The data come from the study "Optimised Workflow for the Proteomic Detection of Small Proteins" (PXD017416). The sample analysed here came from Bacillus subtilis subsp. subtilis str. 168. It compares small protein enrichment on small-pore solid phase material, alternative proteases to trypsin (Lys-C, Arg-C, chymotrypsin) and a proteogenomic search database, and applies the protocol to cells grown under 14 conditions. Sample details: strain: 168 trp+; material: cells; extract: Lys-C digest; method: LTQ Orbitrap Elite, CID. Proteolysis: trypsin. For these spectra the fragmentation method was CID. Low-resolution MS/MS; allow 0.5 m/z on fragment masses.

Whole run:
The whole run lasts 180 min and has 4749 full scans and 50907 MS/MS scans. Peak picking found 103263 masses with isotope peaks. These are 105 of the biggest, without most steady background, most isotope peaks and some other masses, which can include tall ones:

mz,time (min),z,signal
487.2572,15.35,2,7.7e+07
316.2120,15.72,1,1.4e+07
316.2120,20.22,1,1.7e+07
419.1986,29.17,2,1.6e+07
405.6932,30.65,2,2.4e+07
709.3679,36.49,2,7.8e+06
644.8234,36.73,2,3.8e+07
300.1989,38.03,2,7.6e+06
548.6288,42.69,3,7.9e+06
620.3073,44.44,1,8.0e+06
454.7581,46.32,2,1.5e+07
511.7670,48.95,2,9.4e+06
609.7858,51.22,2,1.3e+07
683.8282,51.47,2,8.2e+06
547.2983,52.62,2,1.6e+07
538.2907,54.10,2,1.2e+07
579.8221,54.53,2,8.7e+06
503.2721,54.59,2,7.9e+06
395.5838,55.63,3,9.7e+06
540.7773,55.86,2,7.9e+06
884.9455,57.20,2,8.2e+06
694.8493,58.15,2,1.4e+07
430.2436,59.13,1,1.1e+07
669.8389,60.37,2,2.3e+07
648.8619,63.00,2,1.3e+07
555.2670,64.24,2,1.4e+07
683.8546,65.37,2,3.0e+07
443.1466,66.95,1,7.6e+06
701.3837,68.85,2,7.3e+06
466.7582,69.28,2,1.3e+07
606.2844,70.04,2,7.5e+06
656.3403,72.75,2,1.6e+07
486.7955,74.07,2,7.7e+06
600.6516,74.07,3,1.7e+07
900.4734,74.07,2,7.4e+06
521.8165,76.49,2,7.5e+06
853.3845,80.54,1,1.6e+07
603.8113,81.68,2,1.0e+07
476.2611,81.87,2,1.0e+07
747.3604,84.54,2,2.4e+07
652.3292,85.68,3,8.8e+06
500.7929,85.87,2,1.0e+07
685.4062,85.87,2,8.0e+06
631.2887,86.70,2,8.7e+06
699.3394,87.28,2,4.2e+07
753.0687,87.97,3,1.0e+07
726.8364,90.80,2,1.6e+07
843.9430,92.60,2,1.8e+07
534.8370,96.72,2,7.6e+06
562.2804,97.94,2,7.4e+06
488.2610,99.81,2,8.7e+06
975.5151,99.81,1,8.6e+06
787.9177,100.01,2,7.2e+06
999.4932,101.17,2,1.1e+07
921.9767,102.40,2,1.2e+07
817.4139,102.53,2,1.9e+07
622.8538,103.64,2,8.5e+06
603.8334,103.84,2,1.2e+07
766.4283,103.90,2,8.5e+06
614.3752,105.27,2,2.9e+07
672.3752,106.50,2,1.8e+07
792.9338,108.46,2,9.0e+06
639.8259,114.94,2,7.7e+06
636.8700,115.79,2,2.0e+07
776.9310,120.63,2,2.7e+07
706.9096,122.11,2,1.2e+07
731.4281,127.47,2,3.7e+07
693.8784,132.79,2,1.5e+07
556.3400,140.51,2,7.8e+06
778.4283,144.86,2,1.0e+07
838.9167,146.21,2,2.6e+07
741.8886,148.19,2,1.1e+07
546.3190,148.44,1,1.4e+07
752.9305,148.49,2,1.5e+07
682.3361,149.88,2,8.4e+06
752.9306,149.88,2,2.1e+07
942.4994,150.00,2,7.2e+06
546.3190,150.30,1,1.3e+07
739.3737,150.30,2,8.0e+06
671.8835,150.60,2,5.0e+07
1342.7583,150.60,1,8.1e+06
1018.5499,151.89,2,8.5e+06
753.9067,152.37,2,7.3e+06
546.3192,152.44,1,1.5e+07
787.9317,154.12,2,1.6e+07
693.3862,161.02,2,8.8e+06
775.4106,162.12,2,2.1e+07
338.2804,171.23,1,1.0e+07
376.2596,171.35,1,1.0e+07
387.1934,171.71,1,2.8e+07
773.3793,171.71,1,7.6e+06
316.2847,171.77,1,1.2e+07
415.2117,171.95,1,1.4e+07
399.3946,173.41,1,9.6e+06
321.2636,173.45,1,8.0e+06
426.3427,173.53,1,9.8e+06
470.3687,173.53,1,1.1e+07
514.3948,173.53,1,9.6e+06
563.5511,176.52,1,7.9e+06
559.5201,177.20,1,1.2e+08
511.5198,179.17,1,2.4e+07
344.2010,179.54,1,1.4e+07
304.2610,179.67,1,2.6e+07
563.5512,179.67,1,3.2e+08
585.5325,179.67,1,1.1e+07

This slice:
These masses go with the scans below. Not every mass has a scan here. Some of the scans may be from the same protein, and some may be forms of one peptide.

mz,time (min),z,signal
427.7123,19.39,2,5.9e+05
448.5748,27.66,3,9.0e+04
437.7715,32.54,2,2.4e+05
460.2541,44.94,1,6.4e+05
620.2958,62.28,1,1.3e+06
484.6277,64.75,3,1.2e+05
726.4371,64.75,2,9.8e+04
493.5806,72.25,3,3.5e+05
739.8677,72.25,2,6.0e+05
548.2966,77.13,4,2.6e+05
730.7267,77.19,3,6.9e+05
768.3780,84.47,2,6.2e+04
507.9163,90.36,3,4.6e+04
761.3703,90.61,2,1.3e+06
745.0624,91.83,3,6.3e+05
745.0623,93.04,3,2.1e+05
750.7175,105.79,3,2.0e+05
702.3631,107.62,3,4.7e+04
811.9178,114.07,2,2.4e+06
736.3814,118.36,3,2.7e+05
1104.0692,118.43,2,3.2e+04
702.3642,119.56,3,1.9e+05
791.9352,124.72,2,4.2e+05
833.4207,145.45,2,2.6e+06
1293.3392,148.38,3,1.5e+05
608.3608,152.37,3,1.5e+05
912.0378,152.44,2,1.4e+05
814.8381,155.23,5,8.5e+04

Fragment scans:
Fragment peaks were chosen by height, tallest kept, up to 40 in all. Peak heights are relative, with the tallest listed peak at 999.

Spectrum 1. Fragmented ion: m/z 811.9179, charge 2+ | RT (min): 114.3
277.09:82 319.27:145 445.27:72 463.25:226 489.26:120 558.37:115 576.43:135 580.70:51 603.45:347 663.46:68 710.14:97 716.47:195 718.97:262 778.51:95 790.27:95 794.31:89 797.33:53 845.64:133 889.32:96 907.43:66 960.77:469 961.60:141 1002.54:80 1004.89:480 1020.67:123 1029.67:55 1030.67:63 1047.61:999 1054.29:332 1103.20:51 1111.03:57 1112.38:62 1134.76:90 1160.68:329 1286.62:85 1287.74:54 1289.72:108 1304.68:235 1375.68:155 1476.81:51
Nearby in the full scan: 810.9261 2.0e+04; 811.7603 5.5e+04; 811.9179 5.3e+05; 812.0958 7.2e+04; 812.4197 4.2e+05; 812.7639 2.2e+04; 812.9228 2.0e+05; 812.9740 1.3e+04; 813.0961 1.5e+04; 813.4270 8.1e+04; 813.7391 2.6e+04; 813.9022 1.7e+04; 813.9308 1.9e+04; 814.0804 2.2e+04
Best candidate: SVFEISDEINGLATK (very strong)
Explained peaks:
- y3, 319.27
- b4-18, 445.27
- b4, 463.25
- y5, 489.26
- b5-18, 558.37
- b5, 576.43
- y11^2+, 580.70
- y6, 603.45
- b6, 663.46
- y13-18^2+, 710.14
- y7, 716.47
- y13^2+, 718.97
- b7, 778.51
- y8, 845.64
- b8, 907.43
- y9, 960.77
- y9 M+1, 961.60
- b9-18, 1002.54
- b9, 1020.67
- y10-18, 1029.67
- y10-17, 1030.67
- y10, 1047.61
- b10, 1134.76
- y11, 1160.68
- b12-18, 1286.62
- y12, 1289.72
- b12, 1304.68
- b13, 1375.68
- b14, 1476.81

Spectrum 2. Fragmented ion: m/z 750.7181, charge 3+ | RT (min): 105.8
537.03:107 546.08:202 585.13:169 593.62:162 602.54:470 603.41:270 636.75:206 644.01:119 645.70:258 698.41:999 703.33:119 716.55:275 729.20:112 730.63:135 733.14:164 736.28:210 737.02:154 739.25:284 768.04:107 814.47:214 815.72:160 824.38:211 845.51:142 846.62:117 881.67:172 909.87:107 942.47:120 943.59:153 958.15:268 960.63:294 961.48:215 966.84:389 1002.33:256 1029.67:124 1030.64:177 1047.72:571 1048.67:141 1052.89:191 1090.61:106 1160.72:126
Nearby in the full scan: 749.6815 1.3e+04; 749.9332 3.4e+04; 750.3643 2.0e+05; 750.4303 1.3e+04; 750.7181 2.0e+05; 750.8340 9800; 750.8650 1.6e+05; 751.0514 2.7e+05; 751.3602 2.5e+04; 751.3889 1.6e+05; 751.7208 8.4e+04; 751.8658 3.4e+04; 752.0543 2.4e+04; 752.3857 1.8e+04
Relative to scan 1, the neutral mass is about 627.31 Da heavier. Shared peaks include that scan's y6, y7, y8, y9 and y11. Shifted by that mass: scan 1's b4 to 1090.61 (b9 here).
Best candidate: [Carbamyl]-NADRKSVFEISDEINGLATK (moderate) or NADRK[Carbamyl]SVFEISDEINGLATK (very weak)
Positional isomers that this scan does not fully resolve.
Explained peaks (first sequence):
- b9^2+, 546.08
- b10^2+, 602.54
- y6, 603.41
- b6-17 or y19^3+, 698.41
- b12^2+, 703.33
- y7, 716.55
- b13^2+, 768.04
- b7, 814.47
- y8, 845.51
- b15^2+, 881.67
- b8-18 or y9-17, 943.59
- y9, 960.63
- b17^2+, 966.84
- b18^2+, 1002.33
- b19^2+, 1052.89
- b9, 1090.61
- y11, 1160.72

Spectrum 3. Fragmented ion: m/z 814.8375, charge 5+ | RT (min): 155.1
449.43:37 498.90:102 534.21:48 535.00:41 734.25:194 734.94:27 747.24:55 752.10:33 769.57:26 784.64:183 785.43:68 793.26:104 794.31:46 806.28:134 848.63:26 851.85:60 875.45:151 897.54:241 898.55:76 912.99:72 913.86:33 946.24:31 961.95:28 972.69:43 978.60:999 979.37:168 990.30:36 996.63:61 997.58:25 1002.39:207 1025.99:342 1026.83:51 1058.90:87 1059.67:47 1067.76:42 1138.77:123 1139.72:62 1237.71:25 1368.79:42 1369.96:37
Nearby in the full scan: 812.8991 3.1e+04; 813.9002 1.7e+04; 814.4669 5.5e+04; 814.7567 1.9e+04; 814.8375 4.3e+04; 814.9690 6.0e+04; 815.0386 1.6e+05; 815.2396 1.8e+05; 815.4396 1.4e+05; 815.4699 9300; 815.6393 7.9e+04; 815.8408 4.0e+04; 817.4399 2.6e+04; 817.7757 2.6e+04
Best candidate: [Carbamyl]-AIVRDGEIVAAPVLALSLSFDHRMIDGATAQNALNHIK (very weak)
Explained peaks:
- b8^2+, 449.43
- b9^2+, 498.90
- y20^3+, 747.24
- b7, 784.64
- y24^3+, 875.45
- b8, 897.54
- b8 M+1, 898.55
- y27^3+ or b9-18, 978.60
- b9, 996.63
- b9 M+1, 997.58
- y29^3+, 1025.99
- y30^3+, 1058.90
- b10, 1067.76
- b11, 1138.77
- b11 M+1, 1139.72
- y25^2+, 1368.79

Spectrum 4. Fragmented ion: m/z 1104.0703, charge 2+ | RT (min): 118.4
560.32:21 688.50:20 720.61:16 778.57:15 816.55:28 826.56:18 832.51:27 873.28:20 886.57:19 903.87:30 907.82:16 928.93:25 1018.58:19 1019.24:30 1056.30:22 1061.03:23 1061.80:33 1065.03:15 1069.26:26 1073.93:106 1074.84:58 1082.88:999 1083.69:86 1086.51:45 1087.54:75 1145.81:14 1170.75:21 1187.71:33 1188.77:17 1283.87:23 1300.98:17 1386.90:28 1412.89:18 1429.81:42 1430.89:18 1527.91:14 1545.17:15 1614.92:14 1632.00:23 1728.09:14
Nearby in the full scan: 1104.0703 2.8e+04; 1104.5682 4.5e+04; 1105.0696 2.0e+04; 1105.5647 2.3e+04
Relative to scan 1, this peptide measures about 584.30 Da heavier. Moved by the same mass, divided by the ion's charge: scan 1's y6 to 1187.71 (y11 here), y8 to 1429.81 (y13 here), y10 to 1632.00 (y15 here), y11^2+ to 873.28 (y16^2+ here).
Best candidate: SVFEISDEINGLATK[Carbamyl]AREGK (strong)
Explained peaks:
- y5, 560.32
- y15^2+, 816.55
- y7, 832.51
- y16^2+, 873.28
- y11-17, 1170.75
- y11, 1187.71
- y11 M+1, 1188.77
- y12-17, 1283.87
- y13, 1429.81
- y13 M+1, 1430.89
- y15, 1632.00

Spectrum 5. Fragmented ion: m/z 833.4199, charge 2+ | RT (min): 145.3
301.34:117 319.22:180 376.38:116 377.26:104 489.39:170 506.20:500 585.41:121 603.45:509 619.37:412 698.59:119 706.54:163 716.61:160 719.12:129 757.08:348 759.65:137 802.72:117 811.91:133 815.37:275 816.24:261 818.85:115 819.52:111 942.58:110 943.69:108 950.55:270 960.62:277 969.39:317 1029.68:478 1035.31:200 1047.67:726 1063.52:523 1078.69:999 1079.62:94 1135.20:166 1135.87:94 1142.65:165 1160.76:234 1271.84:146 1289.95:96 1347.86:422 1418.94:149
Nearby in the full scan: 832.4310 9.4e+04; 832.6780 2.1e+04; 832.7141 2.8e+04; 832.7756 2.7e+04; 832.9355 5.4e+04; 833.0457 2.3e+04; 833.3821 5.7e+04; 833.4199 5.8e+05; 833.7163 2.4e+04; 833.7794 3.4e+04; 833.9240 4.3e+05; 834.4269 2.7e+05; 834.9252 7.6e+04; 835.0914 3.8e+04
Relative to scan 1, this peptide measures about 43.00 Da heavier. Shared peaks include scan 1's y5, y6, y7, y9, y10, y11, y12 and y13^2+. Shifted by that mass: scan 1's b4 to 506.20, b5 to 619.37, b6 to 706.54, b8 to 950.55, b9 to 1063.52.
Best candidate: [Carbamyl]-SVFEISDEINGLATK (strong)
Explained peaks:
- y3-18, 301.34
- y3, 319.22
- y5, 489.39
- b4, 506.20
- y6-18, 585.41
- y6, 603.45
- b5, 619.37
- y7-18, 698.59
- b6, 706.54
- y7, 716.61
- y13^2+, 719.12
- y14-18^2+, 759.65
- y9-18, 942.58
- b8, 950.55
- y9, 960.62
- y10, 1047.67
- b9, 1063.52
- y11-18, 1142.65
- y11, 1160.76
- y12-18, 1271.84
- y12, 1289.95
- b12, 1347.86
- b13 or y13-18, 1418.94

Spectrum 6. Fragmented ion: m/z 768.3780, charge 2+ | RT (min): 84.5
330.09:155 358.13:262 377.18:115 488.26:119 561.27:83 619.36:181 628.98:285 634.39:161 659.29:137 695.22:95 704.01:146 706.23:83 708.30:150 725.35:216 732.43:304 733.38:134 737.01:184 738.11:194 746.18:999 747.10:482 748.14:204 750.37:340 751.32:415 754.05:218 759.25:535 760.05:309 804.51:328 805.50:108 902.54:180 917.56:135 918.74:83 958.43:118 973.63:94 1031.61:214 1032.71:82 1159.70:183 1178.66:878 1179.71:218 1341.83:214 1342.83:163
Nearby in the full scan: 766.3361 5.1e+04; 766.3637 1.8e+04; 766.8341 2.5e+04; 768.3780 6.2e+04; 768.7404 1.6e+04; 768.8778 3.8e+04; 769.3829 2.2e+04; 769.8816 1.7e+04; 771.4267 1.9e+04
Best candidate: [Carbamidomethyl]-HYFNIGIAADTEK (moderate) or H[Carbamidomethyl]YFNIGIAADTEK (very weak)
Positional isomers that this scan does not fully resolve.
Explained peaks (first sequence):
- a2, 330.09
- b2, 358.13
- y3, 377.18
- b3-17, 488.26
- b4, 619.36
- y6, 634.39
- b5, 732.43
- b5 M+1, 733.38
- precursor-18^2+, 759.25
- y8, 804.51
- y8 M+1, 805.50
- b7, 902.54
- y9, 917.56
- y9 M+1, 918.74
- b8, 973.63
- y10, 1031.61
- y10 M+1, 1032.71
- b10, 1159.70
- y11, 1178.66
- y11 M+1, 1179.71
- y12, 1341.83
- y12 M+1, 1342.83

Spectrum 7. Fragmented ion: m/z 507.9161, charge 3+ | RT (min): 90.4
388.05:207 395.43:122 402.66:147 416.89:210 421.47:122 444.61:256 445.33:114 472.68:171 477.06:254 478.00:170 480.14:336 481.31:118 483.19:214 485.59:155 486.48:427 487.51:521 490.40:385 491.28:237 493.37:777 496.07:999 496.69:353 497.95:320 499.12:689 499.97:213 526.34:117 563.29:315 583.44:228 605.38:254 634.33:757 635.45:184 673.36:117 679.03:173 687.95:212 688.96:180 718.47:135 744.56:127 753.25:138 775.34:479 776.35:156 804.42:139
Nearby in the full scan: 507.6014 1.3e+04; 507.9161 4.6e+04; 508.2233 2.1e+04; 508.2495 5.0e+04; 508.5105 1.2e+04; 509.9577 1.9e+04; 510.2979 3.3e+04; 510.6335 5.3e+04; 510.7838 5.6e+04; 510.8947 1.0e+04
Best candidate: [Carbamyl]-HYFNIGIAADTEK (strong)
Explained peaks:
- y8^2+, 402.66
- b8^2+, 480.14
- y5, 563.29
- y6, 634.33
- y6 M+1, 635.45
- b6, 775.34
- b6 M+1, 776.35
- y8, 804.42

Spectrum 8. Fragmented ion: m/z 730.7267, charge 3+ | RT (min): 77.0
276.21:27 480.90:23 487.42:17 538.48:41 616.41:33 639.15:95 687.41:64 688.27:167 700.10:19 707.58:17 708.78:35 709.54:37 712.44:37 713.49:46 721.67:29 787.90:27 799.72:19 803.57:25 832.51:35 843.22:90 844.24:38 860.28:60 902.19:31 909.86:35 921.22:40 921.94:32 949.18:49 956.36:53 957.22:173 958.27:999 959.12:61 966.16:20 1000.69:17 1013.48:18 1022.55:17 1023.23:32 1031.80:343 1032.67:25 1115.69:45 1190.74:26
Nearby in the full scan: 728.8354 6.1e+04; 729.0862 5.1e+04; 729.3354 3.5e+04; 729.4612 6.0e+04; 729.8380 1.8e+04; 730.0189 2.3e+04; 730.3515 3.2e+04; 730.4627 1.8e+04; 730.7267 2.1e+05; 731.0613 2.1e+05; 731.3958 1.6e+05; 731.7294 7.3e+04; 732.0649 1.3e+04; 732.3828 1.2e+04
Best candidate: KFPVLNTSIDDKTDEVIQK (very strong)
Explained peaks:
- b2, 276.21
- y8^2+, 480.90
- y4, 487.42
- y9^2+, 538.48
- y5, 616.41
- y17^3+, 639.15
- y18^3+, 688.27
- y6-18, 713.49
- b14^2+, 787.90
- y14^2+, 803.57
- y7, 832.51
- y15^2+, 860.28
- b16^2+, 902.19
- y16^2+, 909.86
- y17-18^2+, 949.18
- y17^2+, 958.27
- b9, 1000.69
- y18^2+, 1031.80
- b10, 1115.69
- y10, 1190.74

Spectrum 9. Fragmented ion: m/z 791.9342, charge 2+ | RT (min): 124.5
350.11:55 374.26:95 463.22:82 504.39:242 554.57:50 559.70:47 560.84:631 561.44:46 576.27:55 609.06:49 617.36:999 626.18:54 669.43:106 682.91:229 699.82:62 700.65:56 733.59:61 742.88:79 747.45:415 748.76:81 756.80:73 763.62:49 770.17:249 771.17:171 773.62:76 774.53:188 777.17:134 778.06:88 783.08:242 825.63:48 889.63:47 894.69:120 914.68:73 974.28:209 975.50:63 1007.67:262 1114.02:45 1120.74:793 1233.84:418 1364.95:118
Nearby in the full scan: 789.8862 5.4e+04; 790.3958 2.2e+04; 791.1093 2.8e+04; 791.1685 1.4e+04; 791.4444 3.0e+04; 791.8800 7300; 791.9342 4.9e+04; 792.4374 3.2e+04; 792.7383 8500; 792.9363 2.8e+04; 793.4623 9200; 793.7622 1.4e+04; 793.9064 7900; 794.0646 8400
Best candidate: [Carbamidomethyl]-RLLNDPQLILMEA (moderate)
Explained peaks:
- y3, 350.11
- y4, 463.22
- b8^2+, 504.39
- b4, 554.57
- b9^2+, 560.84
- y5, 576.27
- b10^2+, 617.36
- b5, 669.43
- b11^2+, 682.91
- b12^2+, 747.45
- precursor-18^2+, 783.08
- b7, 894.69
- y8, 914.68
- b8, 1007.67
- b9, 1120.74
- b10, 1233.84
- b11, 1364.95

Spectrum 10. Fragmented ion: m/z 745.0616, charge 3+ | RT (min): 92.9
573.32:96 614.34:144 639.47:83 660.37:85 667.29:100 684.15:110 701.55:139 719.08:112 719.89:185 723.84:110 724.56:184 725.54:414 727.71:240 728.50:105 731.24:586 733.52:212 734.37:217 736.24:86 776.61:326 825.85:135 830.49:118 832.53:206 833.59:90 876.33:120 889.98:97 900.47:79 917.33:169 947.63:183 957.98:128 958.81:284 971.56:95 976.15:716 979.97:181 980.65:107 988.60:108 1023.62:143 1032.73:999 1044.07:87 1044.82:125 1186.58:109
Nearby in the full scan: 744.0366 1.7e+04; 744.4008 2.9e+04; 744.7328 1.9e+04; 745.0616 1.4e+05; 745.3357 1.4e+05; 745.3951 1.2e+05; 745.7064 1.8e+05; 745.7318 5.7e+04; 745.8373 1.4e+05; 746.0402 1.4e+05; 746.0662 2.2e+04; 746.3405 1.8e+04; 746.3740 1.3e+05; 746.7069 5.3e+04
Best candidate: [Carbamyl]-KFPVLNTSIDDKTDEVIQK (very weak) or KFPVLNTSIDDK[Carbamyl]TDEVIQK (very weak) or K[Carbamyl]FPVLNTSIDDKTDEVIQK (very weak)
Positional isomers that this scan does not fully resolve.
Explained peaks (first sequence):
- b12^2+, 701.55
- y6, 731.24
- y7, 832.53
- y7 M+1, 833.59
- y16-18^2+, 900.47
- y17^2+, 957.98
- b17^2+, 979.97
- b18^2+, 1044.07

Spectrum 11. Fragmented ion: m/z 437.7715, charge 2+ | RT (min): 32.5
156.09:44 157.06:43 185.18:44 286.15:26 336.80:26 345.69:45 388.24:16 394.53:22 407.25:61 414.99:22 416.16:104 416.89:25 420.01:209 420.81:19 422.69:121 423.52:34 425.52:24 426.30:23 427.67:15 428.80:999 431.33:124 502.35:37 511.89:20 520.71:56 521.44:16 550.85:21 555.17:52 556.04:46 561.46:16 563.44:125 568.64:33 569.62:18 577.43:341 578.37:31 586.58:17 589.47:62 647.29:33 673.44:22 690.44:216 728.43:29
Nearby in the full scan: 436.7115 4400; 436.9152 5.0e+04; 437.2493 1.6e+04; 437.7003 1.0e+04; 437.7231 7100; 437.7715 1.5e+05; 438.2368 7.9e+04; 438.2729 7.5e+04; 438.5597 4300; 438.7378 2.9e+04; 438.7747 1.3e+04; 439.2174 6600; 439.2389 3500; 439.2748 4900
Best candidate: ALTSALK[Carbamyl]K (strong)
Explained peaks:
- b2, 185.18
- b3, 286.15
- y6^2+, 345.69
- precursor-18^2+, 428.80
- y3, 431.33
- y4, 502.35
- y5, 589.47
- y6-17, 673.44
- y6, 690.44
- b7, 728.43

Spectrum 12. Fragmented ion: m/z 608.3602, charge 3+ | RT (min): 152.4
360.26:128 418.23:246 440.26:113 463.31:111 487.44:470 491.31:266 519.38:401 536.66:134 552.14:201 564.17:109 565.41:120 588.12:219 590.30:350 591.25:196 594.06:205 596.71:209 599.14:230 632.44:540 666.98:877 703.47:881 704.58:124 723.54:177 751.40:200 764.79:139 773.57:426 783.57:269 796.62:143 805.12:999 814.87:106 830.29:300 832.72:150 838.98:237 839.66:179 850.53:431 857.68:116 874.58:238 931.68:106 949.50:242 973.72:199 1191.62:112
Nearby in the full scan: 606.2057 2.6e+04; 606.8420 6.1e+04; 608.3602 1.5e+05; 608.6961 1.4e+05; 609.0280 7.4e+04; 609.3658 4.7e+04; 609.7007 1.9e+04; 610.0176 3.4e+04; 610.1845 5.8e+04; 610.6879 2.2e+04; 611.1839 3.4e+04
Best candidate: LTYLPYVVK[Carbamyl]ALTSALK (strong)
Explained peaks:
- b3-18, 360.26
- y4, 418.23
- a4, 463.31
- y9^2+, 487.44
- b4, 491.31
- y5, 519.38
- b10^2+, 596.71
- y6, 632.44
- y12^2+, 666.98
- y7, 703.47
- y7 M+1, 704.58
- y13^2+, 723.54
- b6, 751.40
- b14-18^2+, 773.57
- y14^2+, 805.12
- b15^2+, 838.98
- b7, 850.53
- y8, 874.58
- b8, 949.50
- y9, 973.72
- b10, 1191.62

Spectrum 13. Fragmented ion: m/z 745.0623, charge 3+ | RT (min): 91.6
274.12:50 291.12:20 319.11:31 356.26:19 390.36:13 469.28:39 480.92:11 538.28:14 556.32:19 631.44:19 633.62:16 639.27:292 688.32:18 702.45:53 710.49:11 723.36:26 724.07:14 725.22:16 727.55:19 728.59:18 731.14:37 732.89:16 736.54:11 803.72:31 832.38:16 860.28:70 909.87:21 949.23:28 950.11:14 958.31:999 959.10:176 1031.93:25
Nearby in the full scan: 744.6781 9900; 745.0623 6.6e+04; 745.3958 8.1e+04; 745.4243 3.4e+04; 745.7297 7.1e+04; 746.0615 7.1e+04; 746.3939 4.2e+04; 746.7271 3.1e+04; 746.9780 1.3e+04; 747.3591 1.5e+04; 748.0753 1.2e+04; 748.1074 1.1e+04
Relative to scan 8, the neutral mass is about 43.01 Da heavier. Recurring here: scan 8's y14^2+, y15^2+, y16^2+, y17^2+, y17^3+ and y18^2+. Shifted by that mass: scan 8's b2 to 319.11.
Best candidate: [Carbamyl]-KFPVLNTSIDDKTDEVIQK (moderate) or K[Carbamyl]FPVLNTSIDDKTDEVIQK (very weak)
Positional isomers that this scan does not fully resolve.
Explained peaks (first sequence):
- a2, 291.12
- b2, 319.11
- y4-18, 469.28
- y17^3+, 639.27
- y6, 731.14
- y14^2+, 803.72
- y15^2+, 860.28
- y16^2+, 909.87
- y17^2+, 958.31
- y18^2+, 1031.93

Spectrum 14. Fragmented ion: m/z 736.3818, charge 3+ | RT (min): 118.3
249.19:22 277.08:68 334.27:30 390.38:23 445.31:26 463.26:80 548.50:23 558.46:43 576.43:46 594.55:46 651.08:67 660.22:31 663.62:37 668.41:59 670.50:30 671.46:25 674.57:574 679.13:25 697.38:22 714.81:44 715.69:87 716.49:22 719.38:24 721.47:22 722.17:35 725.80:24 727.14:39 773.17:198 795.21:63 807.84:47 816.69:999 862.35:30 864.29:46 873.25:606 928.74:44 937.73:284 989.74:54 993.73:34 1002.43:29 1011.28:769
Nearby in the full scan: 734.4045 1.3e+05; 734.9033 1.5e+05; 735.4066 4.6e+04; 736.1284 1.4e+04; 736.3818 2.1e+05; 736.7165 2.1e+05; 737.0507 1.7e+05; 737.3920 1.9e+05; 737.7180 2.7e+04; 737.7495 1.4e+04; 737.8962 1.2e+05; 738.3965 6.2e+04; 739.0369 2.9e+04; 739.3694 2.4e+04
Against scan 1, the neutral mass is about 584.30 Da heavier. The peaks in common include scan 1's b4, b5 and b6. Moved by the same mass, divided by the ion's charge: that scan's y11^2+ to 873.25 (y16^2+ here), y13^2+ to 1011.28 (y18^2+ here).
Best candidate: SVFEISDEINGLATK[Carbamyl]AREGK (weak)
Explained peaks:
- b3, 334.27
- b4-18, 445.31
- b4, 463.26
- b5-18, 558.46
- b5, 576.43
- y11^2+, 594.55
- y12^2+, 651.08
- b6, 663.62
- y18^3+, 674.57
- y13^2+, 715.69
- y14^2+, 773.17
- y15^2+, 816.69
- y16^2+, 873.25
- y17^2+, 937.73
- y18^2+, 1011.28

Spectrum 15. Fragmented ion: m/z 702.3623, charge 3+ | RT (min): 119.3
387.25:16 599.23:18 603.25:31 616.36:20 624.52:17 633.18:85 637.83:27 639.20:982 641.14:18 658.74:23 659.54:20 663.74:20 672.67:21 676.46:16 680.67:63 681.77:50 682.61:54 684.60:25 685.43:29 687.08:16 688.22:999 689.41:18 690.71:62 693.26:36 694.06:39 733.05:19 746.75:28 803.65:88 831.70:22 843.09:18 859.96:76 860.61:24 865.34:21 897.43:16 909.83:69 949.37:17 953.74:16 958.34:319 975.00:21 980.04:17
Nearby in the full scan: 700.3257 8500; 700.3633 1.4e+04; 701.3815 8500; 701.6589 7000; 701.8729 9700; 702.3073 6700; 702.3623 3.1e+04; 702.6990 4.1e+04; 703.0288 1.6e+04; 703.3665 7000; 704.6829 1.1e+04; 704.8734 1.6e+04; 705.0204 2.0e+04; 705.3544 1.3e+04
Best candidate: [Carbamyl]-FPVLNTSIDDKTDEVIQK (weak)
Explained peaks:
- y5, 616.36
- y17-18^3+, 633.18
- y17^3+, 639.20
- b12^2+, 688.22
- y14^2+, 803.65
- y17^2+, 958.34

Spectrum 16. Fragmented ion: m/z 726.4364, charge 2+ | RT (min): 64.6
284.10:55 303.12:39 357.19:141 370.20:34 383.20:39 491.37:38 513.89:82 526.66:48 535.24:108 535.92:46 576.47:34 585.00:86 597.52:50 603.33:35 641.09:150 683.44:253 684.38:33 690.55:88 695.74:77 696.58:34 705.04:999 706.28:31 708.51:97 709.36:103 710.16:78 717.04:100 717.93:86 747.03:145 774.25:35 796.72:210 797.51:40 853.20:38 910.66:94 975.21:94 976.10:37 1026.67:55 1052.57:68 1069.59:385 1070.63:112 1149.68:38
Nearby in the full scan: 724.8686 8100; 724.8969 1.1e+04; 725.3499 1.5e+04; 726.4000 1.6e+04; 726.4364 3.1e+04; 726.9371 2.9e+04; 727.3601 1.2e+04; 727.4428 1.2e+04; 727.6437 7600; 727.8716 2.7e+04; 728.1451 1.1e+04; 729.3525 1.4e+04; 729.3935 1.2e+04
Best candidate: GLLVPVVK[Carbamyl]NADRK (strong)
Explained peaks:
- b3, 284.10
- y2, 303.12
- b4, 383.20
- y9^2+, 535.24
- y10^2+, 585.00
- y5, 603.33
- y6, 774.25
- y9-17, 1052.57
- y9, 1069.59
- y9 M+1, 1070.63
- b11, 1149.68

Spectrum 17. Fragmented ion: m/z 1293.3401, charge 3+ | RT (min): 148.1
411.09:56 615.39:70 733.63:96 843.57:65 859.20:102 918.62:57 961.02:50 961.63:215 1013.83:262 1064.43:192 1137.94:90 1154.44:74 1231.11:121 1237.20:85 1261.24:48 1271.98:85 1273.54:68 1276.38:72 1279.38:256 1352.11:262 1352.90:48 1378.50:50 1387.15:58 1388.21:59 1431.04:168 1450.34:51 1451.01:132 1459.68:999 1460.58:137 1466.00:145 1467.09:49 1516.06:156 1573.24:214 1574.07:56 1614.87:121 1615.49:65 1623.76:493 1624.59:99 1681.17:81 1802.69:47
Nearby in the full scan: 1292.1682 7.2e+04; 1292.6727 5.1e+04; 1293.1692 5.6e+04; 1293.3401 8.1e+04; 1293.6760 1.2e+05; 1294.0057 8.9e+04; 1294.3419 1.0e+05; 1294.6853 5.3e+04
Best candidate: [Carbamyl]-GASC[Carbamidomethyl]TITNIGSAGGQWFTPVINHPEVAILGIGRIAEK (very weak)
Explained peaks:
- b6-18, 615.39
- y14^2+, 733.63
- y8, 843.57
- y16^2+, 859.20
- b9, 961.63
- y19^2+, 1013.83
- y20^2+, 1064.43
- y21^2+, 1137.94
- y22^2+, 1231.11
- b14-17, 1273.54
- y25^2+, 1352.11
- y26-18^2+, 1378.50
- y26^2+, 1387.15
- y27^2+, 1431.04
- y28-18^2+, 1450.34
- y28^2+, 1459.68
- y14, 1466.00
- y14 M+1, 1467.09
- y29^2+, 1516.06
- y30^2+, 1573.24
- y31^2+, 1623.76

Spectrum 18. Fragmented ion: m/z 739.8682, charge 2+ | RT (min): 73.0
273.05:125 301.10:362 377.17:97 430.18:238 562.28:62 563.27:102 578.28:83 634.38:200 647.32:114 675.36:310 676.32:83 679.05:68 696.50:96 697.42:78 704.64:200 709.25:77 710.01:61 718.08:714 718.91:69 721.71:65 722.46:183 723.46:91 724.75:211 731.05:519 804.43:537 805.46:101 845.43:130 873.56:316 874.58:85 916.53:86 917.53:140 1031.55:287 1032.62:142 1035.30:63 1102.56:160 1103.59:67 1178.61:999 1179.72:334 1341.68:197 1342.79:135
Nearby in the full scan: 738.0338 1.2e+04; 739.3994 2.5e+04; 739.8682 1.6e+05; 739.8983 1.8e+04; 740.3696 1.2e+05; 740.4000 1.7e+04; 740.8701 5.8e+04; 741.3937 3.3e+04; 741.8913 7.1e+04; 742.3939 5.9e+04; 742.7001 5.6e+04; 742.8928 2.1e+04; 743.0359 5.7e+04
Compared with scan 7, this peptide measures about 43.00 Da lighter. The peaks in common include that scan's y5, y6 and y8.
Best candidate: HYFNIGIAADTEK (very strong)
Explained peaks:
- a2, 273.05
- b2, 301.10
- y3, 377.17
- b3-18, 430.18
- b4, 562.28
- y5, 563.27
- y6, 634.38
- a5, 647.32
- b5, 675.36
- b5 M+1, 676.32
- precursor-18^2+, 731.05
- y8, 804.43
- y8 M+1, 805.46
- b7, 845.43
- b8, 916.53
- y9, 917.53
- y10, 1031.55
- y10 M+1, 1032.62
- b10, 1102.56
- b10 M+1, 1103.59
- y11, 1178.61
- y11 M+1, 1179.72
- y12, 1341.68
- y12 M+1, 1342.79

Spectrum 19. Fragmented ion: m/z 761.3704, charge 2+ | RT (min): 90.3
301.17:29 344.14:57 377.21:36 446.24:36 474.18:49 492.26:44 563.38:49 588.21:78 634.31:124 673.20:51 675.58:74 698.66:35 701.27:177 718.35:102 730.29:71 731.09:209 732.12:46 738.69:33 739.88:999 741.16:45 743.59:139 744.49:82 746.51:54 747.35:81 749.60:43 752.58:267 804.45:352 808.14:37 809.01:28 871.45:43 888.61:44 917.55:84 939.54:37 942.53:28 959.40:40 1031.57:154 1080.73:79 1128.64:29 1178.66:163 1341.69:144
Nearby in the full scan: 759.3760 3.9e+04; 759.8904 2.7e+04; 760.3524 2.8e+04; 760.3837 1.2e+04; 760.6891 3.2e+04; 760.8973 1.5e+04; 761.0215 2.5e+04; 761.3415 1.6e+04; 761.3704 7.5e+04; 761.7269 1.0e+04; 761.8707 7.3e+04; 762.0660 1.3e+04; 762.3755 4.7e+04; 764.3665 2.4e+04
Same neutral mass as scan 7, at another charge and at about the same time. The peaks in common include scan 7's y5, y6 and y8.
Best candidate: [Carbamyl]-HYFNIGIAADTEK (strong)
Explained peaks:
- b2, 344.14
- y3, 377.21
- y4, 492.26
- y5, 563.38
- b4-17, 588.21
- y6, 634.31
- b5-17, 701.27
- b5, 718.35
- y7-17, 730.29
- y7, 747.35
- precursor-18^2+, 752.58
- y8, 804.45
- b7-17, 871.45
- b7, 888.61
- y9, 917.55
- b8-17, 942.53
- b8, 959.40
- y10, 1031.57
- b10-17, 1128.64
- y11, 1178.66
- y12, 1341.69

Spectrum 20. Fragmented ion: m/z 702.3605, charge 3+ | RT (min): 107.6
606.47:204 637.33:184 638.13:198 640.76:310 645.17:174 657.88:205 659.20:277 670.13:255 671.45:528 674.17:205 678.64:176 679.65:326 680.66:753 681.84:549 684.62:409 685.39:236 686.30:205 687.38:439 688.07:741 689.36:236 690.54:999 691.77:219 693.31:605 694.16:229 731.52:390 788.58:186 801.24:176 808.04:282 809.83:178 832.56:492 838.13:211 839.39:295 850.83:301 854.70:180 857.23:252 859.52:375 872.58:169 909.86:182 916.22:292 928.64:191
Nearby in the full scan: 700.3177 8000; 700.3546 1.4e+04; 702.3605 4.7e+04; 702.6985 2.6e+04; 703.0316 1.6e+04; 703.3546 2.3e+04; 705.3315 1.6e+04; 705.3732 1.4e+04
Best candidate: FPVLNTSIDDK[Carbamyl]TDEVIQK (weak)
Explained peaks:
- b11^2+, 637.33
- y11^2+, 674.17
- b12^2+, 688.07
- y6, 731.52
- b14^2+, 809.83
- y7, 832.56
- b15^2+, 859.52
- b8, 872.58
- b16^2+, 916.22

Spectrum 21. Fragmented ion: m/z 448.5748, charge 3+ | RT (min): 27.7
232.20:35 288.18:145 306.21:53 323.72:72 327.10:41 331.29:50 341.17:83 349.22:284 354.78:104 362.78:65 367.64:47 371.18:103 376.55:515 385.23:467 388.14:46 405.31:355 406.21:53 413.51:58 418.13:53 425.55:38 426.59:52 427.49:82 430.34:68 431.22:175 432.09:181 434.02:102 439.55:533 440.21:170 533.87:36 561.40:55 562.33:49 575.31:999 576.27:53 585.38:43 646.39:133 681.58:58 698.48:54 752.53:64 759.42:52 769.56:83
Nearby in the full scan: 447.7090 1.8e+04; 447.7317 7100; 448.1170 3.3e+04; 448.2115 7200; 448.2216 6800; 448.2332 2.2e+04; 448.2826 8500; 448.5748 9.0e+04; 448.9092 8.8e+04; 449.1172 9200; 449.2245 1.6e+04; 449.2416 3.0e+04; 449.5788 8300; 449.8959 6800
Best candidate: [Carbamyl]-AREGKLAPAEMK (very weak) or AREGK[Carbamyl]LAPAEMK (very weak)
Positional isomers that this scan does not fully resolve.
Explained peaks (first sequence):
- y5^2+, 288.18
- y6^2+, 323.72
- b6-18^2+ or b6-17^2+, 341.17
- y7-18^2+, 371.18
- b7-18^2+, 376.55
- b7^2+, 385.23
- b8^2+, 434.02
- b4-17, 440.21
- b10^2+, 533.87
- y5, 575.31
- y5 M+1, 576.27
- b5, 585.38
- y6, 646.39
- b6, 698.48
- y7, 759.42
- b7, 769.56

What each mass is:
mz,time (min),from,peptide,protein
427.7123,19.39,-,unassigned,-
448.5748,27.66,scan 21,[Carbamyl]-AREGKLAPAEMK (only a guess),"pdhC, if the peptide is right"
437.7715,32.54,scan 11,ALTSALK[Carbamyl]K,pdhC
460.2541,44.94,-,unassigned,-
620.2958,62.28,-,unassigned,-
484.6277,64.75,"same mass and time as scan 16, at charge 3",GLLVPVVK[Carbamyl]NADRK,pdhC
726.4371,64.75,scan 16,GLLVPVVK[Carbamyl]NADRK,pdhC
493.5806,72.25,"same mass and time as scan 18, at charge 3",HYFNIGIAADTEK,pdhC
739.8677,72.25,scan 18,HYFNIGIAADTEK,pdhC
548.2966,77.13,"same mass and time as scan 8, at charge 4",KFPVLNTSIDDKTDEVIQK,pdhC
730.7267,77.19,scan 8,KFPVLNTSIDDKTDEVIQK,pdhC
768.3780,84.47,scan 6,[Carbamidomethyl]-HYFNIGIAADTEK (site uncertain),pdhC
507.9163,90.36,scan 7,[Carbamyl]-HYFNIGIAADTEK,pdhC
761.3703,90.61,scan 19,[Carbamyl]-HYFNIGIAADTEK,pdhC
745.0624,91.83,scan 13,[Carbamyl]-KFPVLNTSIDDKTDEVIQK (site uncertain),pdhC
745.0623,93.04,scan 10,[Carbamyl]-KFPVLNTSIDDKTDEVIQK (only a guess),"pdhC, if the peptide is right"
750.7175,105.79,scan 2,[Carbamyl]-NADRKSVFEISDEINGLATK (site uncertain),pdhC
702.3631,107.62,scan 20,FPVLNTSIDDK[Carbamyl]TDEVIQK (only a guess),"pdhC, if the peptide is right"
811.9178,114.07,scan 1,SVFEISDEINGLATK,pdhC
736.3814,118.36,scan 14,SVFEISDEINGLATK[Carbamyl]AREGK (uncertain),"pdhC, if the peptide is right"
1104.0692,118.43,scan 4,SVFEISDEINGLATK[Carbamyl]AREGK,pdhC
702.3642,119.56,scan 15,[Carbamyl]-FPVLNTSIDDKTDEVIQK (only a guess),"pdhC, if the peptide is right"
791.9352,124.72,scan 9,[Carbamidomethyl]-RLLNDPQLILMEA (uncertain),"pdhC, if the peptide is right"
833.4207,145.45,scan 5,[Carbamyl]-SVFEISDEINGLATK,pdhC
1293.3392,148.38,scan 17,[Carbamyl]-GASC[Carbamidomethyl]TITNIGSAGGQWFTPVINHPEVAILGIGRIAEK (only a guess),"pdhC, if the peptide is right"
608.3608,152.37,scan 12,LTYLPYVVK[Carbamyl]ALTSALK,pdhC
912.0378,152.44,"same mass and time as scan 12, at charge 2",LTYLPYVVK[Carbamyl]ALTSALK,pdhC
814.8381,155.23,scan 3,[Carbamyl]-AIVRDGEIVAAPVLALSLSFDHRMIDGATAQNALNHIK (only a guess),"pdhC, if the peptide is right"

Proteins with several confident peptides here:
- Scans 1, 2, 4, 5, 6, 7, 8, 11, 12, 13, 16, 18 and 19: 8 peptides of Dihydrolipoyllysine-residue acetyltransferase component of pyruvate dehydrogenase complex (pdhC, P21883). These scans cover residues 267-347 of its 442 residues. Scans 3, 9, 10, 14, 15, 17, 20 and 21 may belong here too.